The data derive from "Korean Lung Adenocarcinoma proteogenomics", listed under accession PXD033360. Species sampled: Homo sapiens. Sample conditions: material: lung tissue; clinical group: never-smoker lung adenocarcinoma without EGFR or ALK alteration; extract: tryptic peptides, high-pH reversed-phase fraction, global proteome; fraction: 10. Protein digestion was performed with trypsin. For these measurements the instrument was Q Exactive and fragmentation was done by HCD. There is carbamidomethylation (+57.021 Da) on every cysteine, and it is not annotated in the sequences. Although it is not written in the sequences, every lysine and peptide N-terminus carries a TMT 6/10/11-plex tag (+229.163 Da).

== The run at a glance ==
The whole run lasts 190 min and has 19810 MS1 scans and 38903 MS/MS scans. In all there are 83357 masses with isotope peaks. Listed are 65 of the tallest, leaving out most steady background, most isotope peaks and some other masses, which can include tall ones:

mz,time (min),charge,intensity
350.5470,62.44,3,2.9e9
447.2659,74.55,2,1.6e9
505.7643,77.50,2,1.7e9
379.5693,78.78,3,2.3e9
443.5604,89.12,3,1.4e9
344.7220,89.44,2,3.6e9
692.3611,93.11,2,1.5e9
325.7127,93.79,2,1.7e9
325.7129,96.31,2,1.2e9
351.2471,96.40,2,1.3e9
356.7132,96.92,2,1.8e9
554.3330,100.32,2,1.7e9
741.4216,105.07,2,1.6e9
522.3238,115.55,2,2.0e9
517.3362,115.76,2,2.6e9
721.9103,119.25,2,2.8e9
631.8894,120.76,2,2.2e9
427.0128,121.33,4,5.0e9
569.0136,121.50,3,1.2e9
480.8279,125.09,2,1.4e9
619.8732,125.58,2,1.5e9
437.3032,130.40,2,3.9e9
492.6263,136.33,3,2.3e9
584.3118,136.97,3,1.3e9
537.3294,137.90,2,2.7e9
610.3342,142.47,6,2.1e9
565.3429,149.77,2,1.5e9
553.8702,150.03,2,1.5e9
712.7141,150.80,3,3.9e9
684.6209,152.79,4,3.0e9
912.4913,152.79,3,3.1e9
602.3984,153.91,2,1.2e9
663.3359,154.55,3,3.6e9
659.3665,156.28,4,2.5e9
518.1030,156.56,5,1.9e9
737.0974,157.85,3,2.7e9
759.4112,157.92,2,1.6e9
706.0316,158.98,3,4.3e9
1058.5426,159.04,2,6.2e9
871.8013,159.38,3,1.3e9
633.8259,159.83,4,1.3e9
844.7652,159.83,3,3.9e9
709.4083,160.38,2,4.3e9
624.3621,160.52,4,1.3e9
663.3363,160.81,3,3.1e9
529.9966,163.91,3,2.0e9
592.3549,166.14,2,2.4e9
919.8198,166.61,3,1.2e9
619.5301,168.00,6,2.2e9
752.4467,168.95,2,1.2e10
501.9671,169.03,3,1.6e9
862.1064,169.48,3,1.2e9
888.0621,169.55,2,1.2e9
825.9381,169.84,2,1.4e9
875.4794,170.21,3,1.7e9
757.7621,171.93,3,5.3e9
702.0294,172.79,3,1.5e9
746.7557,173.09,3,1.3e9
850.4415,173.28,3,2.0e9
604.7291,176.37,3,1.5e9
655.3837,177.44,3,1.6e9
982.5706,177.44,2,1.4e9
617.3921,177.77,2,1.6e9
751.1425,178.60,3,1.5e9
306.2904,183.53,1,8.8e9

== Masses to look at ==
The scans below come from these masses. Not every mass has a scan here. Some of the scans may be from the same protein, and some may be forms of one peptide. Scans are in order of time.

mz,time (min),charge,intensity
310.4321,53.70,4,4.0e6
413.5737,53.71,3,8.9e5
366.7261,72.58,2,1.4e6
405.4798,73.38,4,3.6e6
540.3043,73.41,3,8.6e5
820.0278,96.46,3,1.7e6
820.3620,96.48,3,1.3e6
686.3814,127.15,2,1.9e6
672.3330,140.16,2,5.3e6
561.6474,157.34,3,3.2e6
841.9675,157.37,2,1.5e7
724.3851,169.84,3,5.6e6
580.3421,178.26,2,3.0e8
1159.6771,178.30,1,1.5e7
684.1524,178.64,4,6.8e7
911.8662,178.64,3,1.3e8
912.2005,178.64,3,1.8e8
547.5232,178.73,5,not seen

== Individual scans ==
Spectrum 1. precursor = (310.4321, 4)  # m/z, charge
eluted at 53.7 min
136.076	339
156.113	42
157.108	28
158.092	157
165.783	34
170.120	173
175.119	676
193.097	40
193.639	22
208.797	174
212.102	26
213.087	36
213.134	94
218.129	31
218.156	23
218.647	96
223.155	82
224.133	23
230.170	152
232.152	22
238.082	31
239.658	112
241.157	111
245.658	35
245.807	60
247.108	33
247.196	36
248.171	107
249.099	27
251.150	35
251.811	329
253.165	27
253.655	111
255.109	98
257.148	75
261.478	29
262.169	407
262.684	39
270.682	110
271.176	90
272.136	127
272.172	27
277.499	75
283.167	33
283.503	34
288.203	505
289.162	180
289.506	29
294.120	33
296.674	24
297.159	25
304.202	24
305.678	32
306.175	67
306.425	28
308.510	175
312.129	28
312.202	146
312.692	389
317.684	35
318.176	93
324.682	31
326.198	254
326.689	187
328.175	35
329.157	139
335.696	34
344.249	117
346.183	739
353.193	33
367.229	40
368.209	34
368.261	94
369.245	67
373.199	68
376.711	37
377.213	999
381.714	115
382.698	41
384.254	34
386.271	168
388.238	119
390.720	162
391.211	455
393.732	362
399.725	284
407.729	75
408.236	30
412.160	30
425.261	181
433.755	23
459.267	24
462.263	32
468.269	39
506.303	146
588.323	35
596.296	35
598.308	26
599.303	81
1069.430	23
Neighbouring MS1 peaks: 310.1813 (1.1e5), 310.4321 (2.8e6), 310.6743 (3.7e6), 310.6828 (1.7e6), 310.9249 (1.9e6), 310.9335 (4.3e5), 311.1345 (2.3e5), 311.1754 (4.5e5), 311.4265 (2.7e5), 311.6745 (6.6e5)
Assignments: 175.119 y1 | 288.203 y2 | 425.261 y3 | 213.134 y3²⁺ | 588.323 y4 | 386.271 b1 | 193.639 b1²⁺ | 262.169 b2²⁺ | 326.198 b3²⁺ | 407.729 b4²⁺ | 157.108 y1-H2O | 158.092 y1-NH3 | 271.176 y2-NH3 | 408.236 y3-NH3 | 506.303 b2-NH3 | 253.165 b2-H2O²⁺ | 253.655 b2-NH3²⁺ | 317.684 b3-NH3²⁺ | 306.175 p-NH3⁴⁺ | 136.076 immonium Y | 230.170 cleaved tag | 306.425 p-NH3⁴⁺ iso1
Match: RHQYHIR, secure
Source protein: Glutamine synthetase (GLUL, P15104)

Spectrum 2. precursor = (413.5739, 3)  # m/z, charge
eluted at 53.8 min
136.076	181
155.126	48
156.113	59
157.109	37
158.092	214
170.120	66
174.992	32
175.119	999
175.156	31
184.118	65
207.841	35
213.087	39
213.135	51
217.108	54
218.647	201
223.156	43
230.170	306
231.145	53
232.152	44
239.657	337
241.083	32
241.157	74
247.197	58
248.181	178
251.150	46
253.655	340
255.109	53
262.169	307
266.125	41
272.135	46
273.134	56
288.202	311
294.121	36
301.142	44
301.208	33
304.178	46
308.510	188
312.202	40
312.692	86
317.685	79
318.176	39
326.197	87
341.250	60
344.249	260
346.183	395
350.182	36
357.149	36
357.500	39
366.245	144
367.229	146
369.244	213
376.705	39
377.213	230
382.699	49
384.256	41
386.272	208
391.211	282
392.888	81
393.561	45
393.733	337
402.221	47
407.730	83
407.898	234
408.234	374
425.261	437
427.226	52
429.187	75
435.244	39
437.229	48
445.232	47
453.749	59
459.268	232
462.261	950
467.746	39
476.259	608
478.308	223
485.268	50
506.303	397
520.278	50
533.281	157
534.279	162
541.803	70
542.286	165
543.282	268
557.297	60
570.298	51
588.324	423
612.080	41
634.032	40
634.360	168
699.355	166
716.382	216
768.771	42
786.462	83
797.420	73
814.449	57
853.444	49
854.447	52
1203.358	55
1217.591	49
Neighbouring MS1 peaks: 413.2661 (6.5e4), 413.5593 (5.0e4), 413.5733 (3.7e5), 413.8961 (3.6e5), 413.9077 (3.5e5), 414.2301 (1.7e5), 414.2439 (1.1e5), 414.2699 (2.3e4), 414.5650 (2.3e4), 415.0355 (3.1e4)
The same neutral mass as scan 1, at another charge and at about the same time. The peaks in common include that scan's b2²⁺, b3²⁺, b4²⁺, y1, y2, y3, y3²⁺ and y4.
Assignments: 175.119 y1 | 288.202 y2 | 425.261 y3 | 213.135 y3²⁺ | 588.324 y4 | 716.382 y5 | 853.444 y6 | 427.226 y6²⁺ | 386.272 b1 | 262.169 b2²⁺ | 326.197 b3²⁺ | 814.449 b4 | 407.730 b4²⁺ | 476.259 b5²⁺ | 157.109 y1-H2O | 158.092 y1-NH3 | 408.234 y3-NH3 | 699.355 y5-NH3 | 350.182 y5-NH3²⁺ | 506.303 b2-NH3 | 253.655 b2-NH3²⁺ | 634.360 b3-NH3 | 317.685 b3-NH3²⁺ | 797.420 b4-NH3 | 467.746 b5-NH3²⁺ | 786.462 a4 | 407.898 p-NH3³⁺ | 223.156 internal HI-CO | 251.150 internal HI | 266.125 internal HQ | 429.187 internal HQY | 136.076 immonium Y | 230.170 cleaved tag | 854.447 y6 iso1
Match: RHQYHIR, secure
Source protein: Glutamine synthetase (GLUL, P15104)

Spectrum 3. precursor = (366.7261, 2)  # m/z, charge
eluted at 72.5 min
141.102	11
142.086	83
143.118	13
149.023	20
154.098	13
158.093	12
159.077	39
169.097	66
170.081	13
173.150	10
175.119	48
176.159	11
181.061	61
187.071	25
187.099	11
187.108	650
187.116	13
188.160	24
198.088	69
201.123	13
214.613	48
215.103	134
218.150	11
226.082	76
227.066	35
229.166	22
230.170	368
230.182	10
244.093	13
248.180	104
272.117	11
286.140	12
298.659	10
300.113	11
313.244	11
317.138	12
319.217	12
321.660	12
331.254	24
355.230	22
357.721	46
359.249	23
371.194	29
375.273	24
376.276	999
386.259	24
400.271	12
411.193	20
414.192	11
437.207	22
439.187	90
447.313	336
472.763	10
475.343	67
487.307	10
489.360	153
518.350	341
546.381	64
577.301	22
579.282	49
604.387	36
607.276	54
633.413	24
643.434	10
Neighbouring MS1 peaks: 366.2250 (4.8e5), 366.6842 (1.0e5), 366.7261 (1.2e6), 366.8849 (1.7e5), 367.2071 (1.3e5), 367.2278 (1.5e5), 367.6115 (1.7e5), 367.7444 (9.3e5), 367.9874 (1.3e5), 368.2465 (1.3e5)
Assignments: no ion series assigned
Match: unknown

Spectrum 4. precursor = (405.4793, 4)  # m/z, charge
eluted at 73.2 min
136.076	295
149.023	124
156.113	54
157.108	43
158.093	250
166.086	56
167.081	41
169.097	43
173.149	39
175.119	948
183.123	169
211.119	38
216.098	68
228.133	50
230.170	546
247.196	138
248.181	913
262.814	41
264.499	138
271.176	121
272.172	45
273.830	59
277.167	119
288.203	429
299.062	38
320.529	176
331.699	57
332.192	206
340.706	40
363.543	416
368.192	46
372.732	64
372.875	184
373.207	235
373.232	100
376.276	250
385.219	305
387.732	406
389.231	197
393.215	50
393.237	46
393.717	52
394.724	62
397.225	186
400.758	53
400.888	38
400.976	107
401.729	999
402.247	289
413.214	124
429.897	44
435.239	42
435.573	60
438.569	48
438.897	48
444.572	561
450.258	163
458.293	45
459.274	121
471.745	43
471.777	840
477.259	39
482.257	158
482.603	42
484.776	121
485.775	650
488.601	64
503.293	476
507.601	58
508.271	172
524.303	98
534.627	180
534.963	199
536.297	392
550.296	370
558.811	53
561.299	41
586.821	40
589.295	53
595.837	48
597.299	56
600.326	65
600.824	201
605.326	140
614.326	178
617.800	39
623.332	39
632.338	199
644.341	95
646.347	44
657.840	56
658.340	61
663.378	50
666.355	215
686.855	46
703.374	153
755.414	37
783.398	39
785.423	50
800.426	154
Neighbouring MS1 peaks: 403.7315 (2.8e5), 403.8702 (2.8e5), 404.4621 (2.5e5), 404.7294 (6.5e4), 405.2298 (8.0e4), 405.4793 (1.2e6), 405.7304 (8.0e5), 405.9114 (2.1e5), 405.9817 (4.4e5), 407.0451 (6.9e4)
Assignments: 175.119 y1 | 288.203 y2 | 402.247 y3 | 503.293 y4 | 632.338 y5 | 703.374 y6 | 800.426 y7 | 393.237 b1 | 663.378 b3 | 332.192 b3²⁺ | 273.830 b4³⁺ | 558.811 b7²⁺ | 372.875 b7³⁺ | 666.355 b9²⁺ | 444.572 b9³⁺ | 157.108 y1-H2O | 158.093 y1-NH3 | 271.176 y2-NH3 | 385.219 y3-NH3 | 614.326 y5-H2O | 783.398 y7-NH3 | 605.326 y10-NH3²⁺ | 646.347 b3-NH3 | 401.729 b4-NH3²⁺ | 450.258 b5-NH3²⁺ | 485.775 b6-NH3²⁺ | 550.296 b7-NH3²⁺ | 600.326 b8-H2O²⁺ | 600.824 b8-NH3²⁺ | 657.840 b9-NH3²⁺ | 400.976 p-H2O⁴⁺ | 169.097 internal PA | 216.098 internal TN | 228.133 internal NL | 524.303 internal NRRP | 136.076 immonium Y | 230.170 cleaved tag | 373.207 b7³⁺ iso1 | 658.340 b9-NH3²⁺ iso1
Match: YNRRPAETNLR, secure
Source protein: Glutamine synthetase (GLUL, P15104)

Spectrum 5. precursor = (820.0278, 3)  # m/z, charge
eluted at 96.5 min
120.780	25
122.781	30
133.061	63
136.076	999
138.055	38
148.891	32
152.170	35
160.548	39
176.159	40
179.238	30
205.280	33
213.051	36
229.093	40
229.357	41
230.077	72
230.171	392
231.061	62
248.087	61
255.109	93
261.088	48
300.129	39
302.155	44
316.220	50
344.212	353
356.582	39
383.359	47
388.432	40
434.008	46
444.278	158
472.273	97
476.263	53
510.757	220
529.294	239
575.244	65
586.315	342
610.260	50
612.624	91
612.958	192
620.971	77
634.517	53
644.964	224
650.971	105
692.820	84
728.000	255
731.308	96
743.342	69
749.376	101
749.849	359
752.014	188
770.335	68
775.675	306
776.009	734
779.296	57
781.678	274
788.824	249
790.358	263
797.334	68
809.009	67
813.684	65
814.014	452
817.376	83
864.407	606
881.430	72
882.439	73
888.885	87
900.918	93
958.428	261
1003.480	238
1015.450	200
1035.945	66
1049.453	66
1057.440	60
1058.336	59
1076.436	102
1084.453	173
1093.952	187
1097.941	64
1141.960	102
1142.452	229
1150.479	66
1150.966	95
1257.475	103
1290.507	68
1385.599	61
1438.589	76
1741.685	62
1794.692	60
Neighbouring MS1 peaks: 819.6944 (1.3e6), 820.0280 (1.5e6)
Assignments: 133.061 y1 | 248.087 y2 | 797.334 y13²⁺ | 1057.440 y18²⁺ | 344.212 b1 | 472.273 b2 | 529.294 b3 | 586.315 b4 | 749.376 b5 | 864.407 b6 | 510.757 b7²⁺ | 692.820 b11²⁺ | 749.849 b12²⁺ | 230.077 y2-H2O | 231.061 y2-NH3 | 779.296 y6-NH3 | 1257.475 y11-NH3 | 788.824 y13-NH3²⁺ | 1003.480 b7-NH3 | 900.918 b14-NH3²⁺ | 958.428 b15-NH3²⁺ | 1015.450 b16-NH3²⁺ | 316.220 a1 | 444.278 a2 | 813.684 p-H2O³⁺ | 814.014 p-NH3³⁺ | 229.093 internal GGN | 136.076 immonium Y | 230.171 cleaved tag
Match: NQGGYDRYSGGNYRDNYDN at M+1, secure
Source protein: RNA-binding protein 3 (RBM3, P98179)

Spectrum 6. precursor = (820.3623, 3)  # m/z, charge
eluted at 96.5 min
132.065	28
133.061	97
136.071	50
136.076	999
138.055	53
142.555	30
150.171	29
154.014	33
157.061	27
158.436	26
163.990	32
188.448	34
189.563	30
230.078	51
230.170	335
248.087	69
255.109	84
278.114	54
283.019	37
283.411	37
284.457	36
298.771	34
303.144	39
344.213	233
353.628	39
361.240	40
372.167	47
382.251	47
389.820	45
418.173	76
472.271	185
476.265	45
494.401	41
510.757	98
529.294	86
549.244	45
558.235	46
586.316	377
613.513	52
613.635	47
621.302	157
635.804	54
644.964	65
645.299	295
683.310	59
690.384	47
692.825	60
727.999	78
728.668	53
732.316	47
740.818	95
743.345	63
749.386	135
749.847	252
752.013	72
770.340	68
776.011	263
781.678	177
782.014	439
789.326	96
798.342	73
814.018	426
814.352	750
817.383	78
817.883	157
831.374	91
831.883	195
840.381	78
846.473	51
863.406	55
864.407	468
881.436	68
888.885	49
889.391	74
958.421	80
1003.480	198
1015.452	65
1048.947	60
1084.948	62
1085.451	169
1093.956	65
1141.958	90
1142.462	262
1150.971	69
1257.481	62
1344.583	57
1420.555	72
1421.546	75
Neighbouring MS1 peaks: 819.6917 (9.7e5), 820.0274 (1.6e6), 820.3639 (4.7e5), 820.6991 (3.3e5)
Assignments: 133.061 y1 | 248.087 y2 | 344.213 b1 | 472.271 b2 | 529.294 b3 | 586.316 b4 | 749.386 b5 | 864.407 b6 | 510.757 b7²⁺ | 635.804 b9²⁺ | 692.825 b11²⁺ | 749.847 b12²⁺ | 831.374 b13²⁺ | 230.078 y2-H2O | 1257.481 y11-NH3 | 1420.555 y12-NH3 | 1003.480 b7-NH3 | 958.421 b15-NH3²⁺ | 1015.452 b16-NH3²⁺ | 814.018 p-NH3³⁺ | 278.114 internal NY | 549.244 internal NYRD | 136.076 immonium Y | 230.170 cleaved tag | 814.352 p-NH3³⁺ iso1 | 831.883 b13²⁺ iso1 | 1421.546 y12-NH3 iso1
Match: NQGGYDRYSGGNYRDNYDN at M+2, secure
Source protein: RNA-binding protein 3 (RBM3, P98179)

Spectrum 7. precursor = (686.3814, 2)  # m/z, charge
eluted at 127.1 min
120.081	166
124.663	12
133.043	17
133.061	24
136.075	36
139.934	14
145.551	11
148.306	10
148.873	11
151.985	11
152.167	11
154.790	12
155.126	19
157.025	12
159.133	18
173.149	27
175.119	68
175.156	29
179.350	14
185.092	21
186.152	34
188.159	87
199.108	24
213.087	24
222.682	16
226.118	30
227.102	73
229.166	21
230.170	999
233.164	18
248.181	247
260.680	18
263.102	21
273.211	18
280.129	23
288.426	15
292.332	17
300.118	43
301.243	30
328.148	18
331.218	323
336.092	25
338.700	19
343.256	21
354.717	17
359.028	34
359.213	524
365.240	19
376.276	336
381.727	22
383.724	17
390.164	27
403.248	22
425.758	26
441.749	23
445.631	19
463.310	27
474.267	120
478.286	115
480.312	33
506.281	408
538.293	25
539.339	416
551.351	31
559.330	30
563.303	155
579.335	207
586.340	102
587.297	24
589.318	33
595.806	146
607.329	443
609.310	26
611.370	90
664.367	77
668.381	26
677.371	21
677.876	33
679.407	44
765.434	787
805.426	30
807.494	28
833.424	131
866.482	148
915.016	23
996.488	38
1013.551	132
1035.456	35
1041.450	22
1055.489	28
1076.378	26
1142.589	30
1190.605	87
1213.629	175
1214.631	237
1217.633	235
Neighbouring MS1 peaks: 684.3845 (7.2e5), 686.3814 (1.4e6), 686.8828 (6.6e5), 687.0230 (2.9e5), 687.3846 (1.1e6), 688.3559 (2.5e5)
Assignments: 376.276 y1 | 539.339 y2 | 668.381 y3 | 765.434 y4 | 866.482 y5 | 1013.551 y6 | 359.213 b1 | 506.281 b2 | 607.329 b3 | 833.424 b5 | 996.488 b6 | 589.318 b3-H2O | 331.218 a1 | 478.286 a2 | 579.335 a3 | 805.426 a5 | 677.371 p-H2O²⁺ | 199.108 internal TP | 227.102 internal PE | 328.148 internal TPE | 390.164 internal PEY | 120.081 immonium F | 136.075 immonium Y | 230.170 cleaved tag | 677.876 p-H2O²⁺ iso1
Match: EFTPEYK, secure
Source protein: Inositol hexakisphosphate kinase 1 (IP6K1, Q92551)

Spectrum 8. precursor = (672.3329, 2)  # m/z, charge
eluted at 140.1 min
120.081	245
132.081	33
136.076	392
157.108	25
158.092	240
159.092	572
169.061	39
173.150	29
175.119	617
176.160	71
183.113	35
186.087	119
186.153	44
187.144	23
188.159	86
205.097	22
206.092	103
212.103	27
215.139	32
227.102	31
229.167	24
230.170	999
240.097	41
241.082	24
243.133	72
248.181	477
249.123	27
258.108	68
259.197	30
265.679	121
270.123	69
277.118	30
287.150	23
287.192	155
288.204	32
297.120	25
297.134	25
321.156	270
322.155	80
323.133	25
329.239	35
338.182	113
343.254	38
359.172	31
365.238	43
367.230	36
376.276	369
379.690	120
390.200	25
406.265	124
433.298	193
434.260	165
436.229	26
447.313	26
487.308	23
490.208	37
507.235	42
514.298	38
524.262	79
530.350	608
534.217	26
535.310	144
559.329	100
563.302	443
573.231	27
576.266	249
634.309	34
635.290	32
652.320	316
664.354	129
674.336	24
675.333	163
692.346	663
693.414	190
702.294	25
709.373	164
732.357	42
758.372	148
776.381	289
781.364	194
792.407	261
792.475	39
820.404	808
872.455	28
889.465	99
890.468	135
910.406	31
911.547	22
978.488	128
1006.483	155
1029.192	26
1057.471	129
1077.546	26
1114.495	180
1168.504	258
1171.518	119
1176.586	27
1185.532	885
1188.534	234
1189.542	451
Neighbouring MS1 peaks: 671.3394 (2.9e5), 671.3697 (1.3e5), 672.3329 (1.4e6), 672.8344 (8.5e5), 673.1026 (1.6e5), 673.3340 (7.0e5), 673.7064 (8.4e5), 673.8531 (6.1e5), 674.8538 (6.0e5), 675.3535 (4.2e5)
Assignments: 175.119 y1 | 338.182 y2 | 524.262 y3 | 652.320 y4 | 781.364 y5 | 910.406 y6 | 1057.471 y7 | 287.192 b1 | 434.260 b2 | 563.302 b3 | 692.346 b4 | 820.404 b5 | 1006.483 b6 | 157.108 y1-H2O | 158.092 y1-NH3 | 321.156 y2-NH3 | 507.235 y3-NH3 | 634.309 y4-H2O | 635.290 y4-NH3 | 674.336 b4-H2O | 259.197 a1 | 406.265 a2 | 535.310 a3 | 664.354 a4 | 792.407 a5 | 978.488 a6 | 534.217 internal FEEQ | 573.231 internal EEQW | 120.081 immonium F | 136.076 immonium Y | 159.092 immonium W | 230.170 cleaved tag
Match: GFEEQWYR, secure
Source protein: Beta-glucuronidase (GUSB, P08236)

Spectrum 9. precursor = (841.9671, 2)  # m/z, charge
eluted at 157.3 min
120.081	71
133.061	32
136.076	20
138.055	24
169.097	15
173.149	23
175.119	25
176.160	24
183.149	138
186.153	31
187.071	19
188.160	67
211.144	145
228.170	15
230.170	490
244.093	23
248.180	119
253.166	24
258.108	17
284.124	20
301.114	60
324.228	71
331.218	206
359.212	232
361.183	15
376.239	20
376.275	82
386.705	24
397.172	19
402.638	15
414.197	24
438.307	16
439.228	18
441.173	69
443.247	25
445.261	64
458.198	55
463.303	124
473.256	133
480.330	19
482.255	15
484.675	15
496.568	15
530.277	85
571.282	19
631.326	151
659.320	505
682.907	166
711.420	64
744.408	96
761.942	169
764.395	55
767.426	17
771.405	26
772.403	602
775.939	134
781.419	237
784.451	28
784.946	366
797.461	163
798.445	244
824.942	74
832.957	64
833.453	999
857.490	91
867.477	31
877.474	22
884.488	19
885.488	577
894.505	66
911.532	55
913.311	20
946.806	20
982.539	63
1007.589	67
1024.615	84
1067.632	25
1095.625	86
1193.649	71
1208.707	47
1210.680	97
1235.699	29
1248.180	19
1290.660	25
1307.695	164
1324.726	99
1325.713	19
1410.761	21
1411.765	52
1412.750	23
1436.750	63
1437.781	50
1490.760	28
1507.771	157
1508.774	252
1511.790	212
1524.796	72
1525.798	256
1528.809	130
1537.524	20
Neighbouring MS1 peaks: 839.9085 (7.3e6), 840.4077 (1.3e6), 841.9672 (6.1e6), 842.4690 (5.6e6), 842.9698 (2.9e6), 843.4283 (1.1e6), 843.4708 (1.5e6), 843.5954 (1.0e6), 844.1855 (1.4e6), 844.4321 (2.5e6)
Assignments: 133.061 y1 | 798.445 y7 | 911.532 y8 | 1024.615 y9 | 1210.680 y11 | 1324.726 y12 | 359.212 b1 | 473.256 b2 | 530.277 b3 | 659.320 b4 | 772.403 b5 | 885.488 b6 | 982.539 b7 | 1095.625 b8 | 1208.707 b9 | 682.907 b10²⁺ | 711.420 b11²⁺ | 775.939 b12²⁺ | 244.093 y2-H2O | 301.114 y3-H2O | 458.198 y4-NH3 | 571.282 y5-NH3 | 781.419 y7-NH3 | 894.505 y8-NH3 | 1007.589 y9-NH3 | 1193.649 y11-NH3 | 1307.695 y12-NH3 | 867.477 b6-H2O | 767.426 b12-NH3²⁺ | 331.218 a1 | 445.261 a2 | 631.326 a4 | 744.408 a5 | 857.490 a6 | 1067.632 a8 | 832.957 p-H2O²⁺ | 833.453 p-NH3²⁺ | 183.149 internal LP-CO | 187.071 internal GE | 211.144 internal LP | 324.228 internal LLP | 414.197 internal NGEL | 480.330 internal PILR | 230.170 cleaved tag
Match: ENGELLPILRGEN, secure
Source protein: Glutaredoxin-3 (GLRX3, O76003)

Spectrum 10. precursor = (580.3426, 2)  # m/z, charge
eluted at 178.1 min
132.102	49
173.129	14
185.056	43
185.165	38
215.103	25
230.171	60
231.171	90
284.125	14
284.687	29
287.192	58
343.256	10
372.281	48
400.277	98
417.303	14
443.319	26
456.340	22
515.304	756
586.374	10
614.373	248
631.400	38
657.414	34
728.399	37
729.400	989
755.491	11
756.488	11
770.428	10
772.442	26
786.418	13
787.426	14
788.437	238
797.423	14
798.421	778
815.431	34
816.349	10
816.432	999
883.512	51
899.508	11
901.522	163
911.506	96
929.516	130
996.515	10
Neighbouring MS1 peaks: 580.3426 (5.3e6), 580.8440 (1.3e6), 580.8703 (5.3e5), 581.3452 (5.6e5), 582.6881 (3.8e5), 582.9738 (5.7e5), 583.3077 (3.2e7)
Assignments: 132.102 y1 | 231.171 y2 | 287.192 b1 | 400.277 b2 | 515.304 b3 | 614.373 b4 | 729.400 b5 | 816.432 b6 | 929.516 b7 | 798.421 b6-H2O | 911.506 b7-H2O | 372.281 a2 | 586.374 a4 | 788.437 a6 | 901.522 a7 | 215.103 internal DV | 230.171 cleaved tag
Match: GLDVDSLVI, secure
Source protein: Large ribosomal subunit protein uL22 (RPL17, P18621)

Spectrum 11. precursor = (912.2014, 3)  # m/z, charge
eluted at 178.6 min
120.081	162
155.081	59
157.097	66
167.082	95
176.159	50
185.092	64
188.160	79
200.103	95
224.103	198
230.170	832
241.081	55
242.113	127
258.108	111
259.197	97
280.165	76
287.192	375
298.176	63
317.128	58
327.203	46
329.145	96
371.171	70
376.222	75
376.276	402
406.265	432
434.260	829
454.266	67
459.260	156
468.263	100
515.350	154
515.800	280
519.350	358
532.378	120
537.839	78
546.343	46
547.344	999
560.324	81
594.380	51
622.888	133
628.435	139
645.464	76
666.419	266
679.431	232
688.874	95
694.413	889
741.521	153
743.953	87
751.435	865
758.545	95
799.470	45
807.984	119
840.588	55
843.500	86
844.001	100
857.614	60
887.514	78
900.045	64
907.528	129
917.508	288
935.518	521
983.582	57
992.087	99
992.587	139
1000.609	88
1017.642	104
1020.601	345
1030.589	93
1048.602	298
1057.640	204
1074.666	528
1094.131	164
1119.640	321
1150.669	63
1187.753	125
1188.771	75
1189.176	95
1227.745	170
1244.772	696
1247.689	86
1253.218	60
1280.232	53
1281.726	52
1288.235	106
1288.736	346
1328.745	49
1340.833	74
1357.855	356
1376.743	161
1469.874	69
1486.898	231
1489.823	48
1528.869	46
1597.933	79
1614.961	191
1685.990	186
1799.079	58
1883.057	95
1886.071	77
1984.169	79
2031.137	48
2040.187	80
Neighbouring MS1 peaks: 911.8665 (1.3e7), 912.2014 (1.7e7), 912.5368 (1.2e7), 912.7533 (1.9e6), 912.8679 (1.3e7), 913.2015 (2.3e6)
Assignments: 376.276 y1 | 532.378 y2 | 645.464 y3 | 758.545 y4 | 857.614 y5 | 1017.642 y6 | 1074.666 y7 | 537.839 y7²⁺ | 1187.753 y8 | 594.380 y8²⁺ | 1244.772 y9 | 622.888 y9²⁺ | 1357.855 y10 | 679.431 y10²⁺ | 1486.898 y11 | 743.953 y11²⁺ | 1614.961 y12 | 807.984 y12²⁺ | 1685.990 y13 | 843.500 y13²⁺ | 1799.079 y14 | 900.045 y14²⁺ | 992.087 y16²⁺ | 2040.187 y17 | 1020.601 y17²⁺ | 1094.131 y18²⁺ | 1150.669 y19²⁺ | 287.192 b1 | 434.260 b2 | 547.344 b3 | 694.413 b4 | 751.435 b5 | 935.518 b7 | 1048.602 b8 | 1119.640 b9 | 1247.689 b10 | 1376.743 b11 | 1489.823 b12 | 515.350 y2-NH3 | 628.435 y3-NH3 | 741.521 y4-NH3 | 840.588 y5-NH3 | 1000.609 y6-NH3 | 1057.640 y7-NH3 | 1227.745 y9-NH3 | 1340.833 y10-NH3 | 1469.874 y11-NH3 | 1597.933 y12-NH3 | 799.470 y12-NH3²⁺ | 917.508 b7-H2O | 1030.589 b8-H2O | 259.197 a1 | 406.265 a2 | 519.350 a3 | 666.419 a4 | 907.528 a7 | 155.081 internal GP | 157.097 internal PS-CO | 167.082 internal PS-H2O | 185.092 internal PS | 200.103 internal AQ | 224.103 internal GPS-H2O | 242.113 internal GPS | 258.108 internal QE | 280.165 internal PSL-H2O | 298.176 internal PSL | 317.128 internal GCV | 329.145 internal AQE | 120.081 immonium F | 230.170 cleaved tag | 844.001 y13²⁺ iso1 | 992.587 y16²⁺ iso1
Match: GFLFGPSLAQELGLGCVLIRK at M+1, secure
Source protein: Adenine phosphoribosyltransferase (APRT, P07741)

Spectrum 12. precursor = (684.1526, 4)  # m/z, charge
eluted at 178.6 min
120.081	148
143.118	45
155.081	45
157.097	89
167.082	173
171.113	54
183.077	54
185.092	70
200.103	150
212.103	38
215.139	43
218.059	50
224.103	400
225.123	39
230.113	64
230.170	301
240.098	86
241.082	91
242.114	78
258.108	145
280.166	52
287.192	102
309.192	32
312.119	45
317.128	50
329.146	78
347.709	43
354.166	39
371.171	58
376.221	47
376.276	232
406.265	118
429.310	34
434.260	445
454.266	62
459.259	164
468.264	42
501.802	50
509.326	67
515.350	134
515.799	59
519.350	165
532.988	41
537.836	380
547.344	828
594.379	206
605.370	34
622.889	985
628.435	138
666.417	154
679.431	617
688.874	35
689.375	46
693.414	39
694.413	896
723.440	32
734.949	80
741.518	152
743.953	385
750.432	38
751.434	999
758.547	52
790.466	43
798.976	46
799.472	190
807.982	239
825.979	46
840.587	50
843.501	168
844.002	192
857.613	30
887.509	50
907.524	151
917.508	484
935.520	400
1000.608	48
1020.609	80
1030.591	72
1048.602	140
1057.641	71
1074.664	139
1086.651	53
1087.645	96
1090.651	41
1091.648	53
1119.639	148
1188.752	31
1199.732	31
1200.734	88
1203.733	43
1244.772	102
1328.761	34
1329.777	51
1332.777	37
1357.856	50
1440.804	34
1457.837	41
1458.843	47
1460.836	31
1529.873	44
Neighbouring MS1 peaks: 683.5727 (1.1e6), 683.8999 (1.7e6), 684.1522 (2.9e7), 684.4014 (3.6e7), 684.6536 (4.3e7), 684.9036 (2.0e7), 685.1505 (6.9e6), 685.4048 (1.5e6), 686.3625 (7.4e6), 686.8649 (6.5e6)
Assignments: 376.276 y1 | 758.547 y4 | 857.613 y5 | 429.310 y5²⁺ | 509.326 y6²⁺ | 1074.664 y7 | 537.836 y7²⁺ | 594.379 y8²⁺ | 1244.772 y9 | 622.889 y9²⁺ | 1357.856 y10 | 679.431 y10²⁺ | 743.953 y11²⁺ | 807.982 y12²⁺ | 843.501 y13²⁺ | 287.192 b1 | 434.260 b2 | 547.344 b3 | 694.413 b4 | 751.434 b5 | 935.520 b7 | 1048.602 b8 | 1119.639 b9 | 515.350 y2-NH3 | 628.435 y3-NH3 | 741.518 y4-NH3 | 840.587 y5-NH3 | 1000.608 y6-NH3 | 1057.641 y7-NH3 | 734.949 y11-H2O²⁺ | 798.976 y12-H2O²⁺ | 799.472 y12-NH3²⁺ | 917.508 b7-H2O | 1030.591 b8-H2O | 406.265 a2 | 519.350 a3 | 666.417 a4 | 723.440 a5 | 907.524 a7 | 1020.609 a8 | 1091.648 a9 | 143.118 internal LG-CO | 155.081 internal GP | 157.097 internal PS-CO | 167.082 internal PS-H2O | 171.113 internal LG | 185.092 internal PS | 200.103 internal AQ | 218.059 internal GC | 224.103 internal GPS-H2O | 230.113 internal QE-CO | 240.098 internal QE-H2O | 242.114 internal GPS | 258.108 internal QE | 317.128 internal GCV | 329.146 internal AQE | 120.081 immonium F | 230.170 cleaved tag | 844.002 y13²⁺ iso1
Match: GFLFGPSLAQELGLGCVLIRK, secure
Source protein: Adenine phosphoribosyltransferase (APRT, P07741)

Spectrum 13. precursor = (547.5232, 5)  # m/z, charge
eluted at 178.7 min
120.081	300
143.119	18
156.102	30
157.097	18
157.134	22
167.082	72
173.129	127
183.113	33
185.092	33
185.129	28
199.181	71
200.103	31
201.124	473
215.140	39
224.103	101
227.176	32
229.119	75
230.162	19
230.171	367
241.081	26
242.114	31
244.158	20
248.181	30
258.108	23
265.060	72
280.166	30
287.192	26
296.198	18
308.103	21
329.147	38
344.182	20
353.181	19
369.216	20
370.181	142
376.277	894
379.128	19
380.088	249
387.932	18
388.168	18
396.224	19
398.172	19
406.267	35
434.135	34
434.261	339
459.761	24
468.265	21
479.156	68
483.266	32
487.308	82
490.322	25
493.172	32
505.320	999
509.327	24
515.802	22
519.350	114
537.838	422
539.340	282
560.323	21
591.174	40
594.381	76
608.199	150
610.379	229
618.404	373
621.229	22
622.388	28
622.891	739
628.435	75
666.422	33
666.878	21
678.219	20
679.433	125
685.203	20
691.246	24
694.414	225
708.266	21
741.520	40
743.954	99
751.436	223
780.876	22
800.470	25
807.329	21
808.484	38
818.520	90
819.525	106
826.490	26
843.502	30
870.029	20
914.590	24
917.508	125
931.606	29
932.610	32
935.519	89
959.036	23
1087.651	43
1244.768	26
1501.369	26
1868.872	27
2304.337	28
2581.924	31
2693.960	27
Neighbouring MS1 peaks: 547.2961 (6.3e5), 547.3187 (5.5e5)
Same neutral mass as scan 12, in a different charge state and at about the same time. Shared peaks include scan 12's y6²⁺, y7²⁺, y8²⁺, y9, y9²⁺, y10²⁺, y11²⁺ and y13²⁺.
Assignments: 376.277 y1 | 509.327 y6²⁺ | 537.838 y7²⁺ | 594.381 y8²⁺ | 1244.768 y9 | 622.891 y9²⁺ | 679.433 y10²⁺ | 743.954 y11²⁺ | 843.502 y13²⁺ | 287.192 b1 | 434.261 b2 | 694.414 b4 | 751.436 b5 | 935.519 b7 | 628.435 y3-NH3 | 741.520 y4-NH3 | 917.508 b7-H2O | 406.267 a2 | 519.350 a3 | 666.422 a4 | 157.097 internal PS-CO | 157.134 internal LA-CO | 167.082 internal PS-H2O | 173.129 internal SL-CO | 183.113 internal SL-H2O | 185.092 internal PS | 185.129 internal LA | 199.181 internal LI-CO | 200.103 internal AQ | 201.124 internal SL | 224.103 internal GPS-H2O | 227.176 internal LI | 242.114 internal GPS | 258.108 internal QE | 329.147 internal AQE | 369.216 internal PSLA | 388.168 internal GLGC | 120.081 immonium F | 230.171 cleaved tag
Match: GFLFGPSLAQELGLGCVLIRK, secure
Source protein: Adenine phosphoribosyltransferase (APRT, P07741)

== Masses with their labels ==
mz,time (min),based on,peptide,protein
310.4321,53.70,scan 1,RHQYHIR,GLUL
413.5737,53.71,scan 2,RHQYHIR,GLUL
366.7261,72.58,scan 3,unknown,-
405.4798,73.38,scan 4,YNRRPAETNLR,GLUL
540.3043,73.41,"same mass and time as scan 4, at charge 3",YNRRPAETNLR,GLUL
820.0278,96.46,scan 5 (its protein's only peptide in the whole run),NQGGYDRYSGGNYRDNYDN at M+1,RBM3 (rests on one peptide)
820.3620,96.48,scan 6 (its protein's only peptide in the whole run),NQGGYDRYSGGNYRDNYDN at M+2,RBM3 (rests on one peptide)
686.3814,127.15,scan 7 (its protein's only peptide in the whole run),EFTPEYK,IP6K1 (rests on one peptide)
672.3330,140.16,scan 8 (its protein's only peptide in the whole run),GFEEQWYR,GUSB (rests on one peptide)
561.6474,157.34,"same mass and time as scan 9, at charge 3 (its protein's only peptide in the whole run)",ENGELLPILRGEN,GLRX3 (rests on one peptide)
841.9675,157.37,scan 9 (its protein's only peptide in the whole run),ENGELLPILRGEN,GLRX3 (rests on one peptide)
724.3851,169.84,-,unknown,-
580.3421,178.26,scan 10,GLDVDSLVI,RPL17
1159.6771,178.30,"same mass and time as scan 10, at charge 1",GLDVDSLVI,RPL17
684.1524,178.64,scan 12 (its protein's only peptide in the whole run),GFLFGPSLAQELGLGCVLIRK,APRT (rests on one peptide)
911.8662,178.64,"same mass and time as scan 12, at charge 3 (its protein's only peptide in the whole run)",GFLFGPSLAQELGLGCVLIRK,APRT (rests on one peptide)
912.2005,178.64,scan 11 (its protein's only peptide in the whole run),GFLFGPSLAQELGLGCVLIRK at M+1,APRT (rests on one peptide)
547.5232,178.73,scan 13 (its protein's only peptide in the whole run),GFLFGPSLAQELGLGCVLIRK,APRT (rests on one peptide)

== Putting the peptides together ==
- Scans 1, 2 and 4: 2 peptides of Glutamine synthetase (GLUL, P15104). These scans cover residues 104-114 and 280-286 of its 373 residues.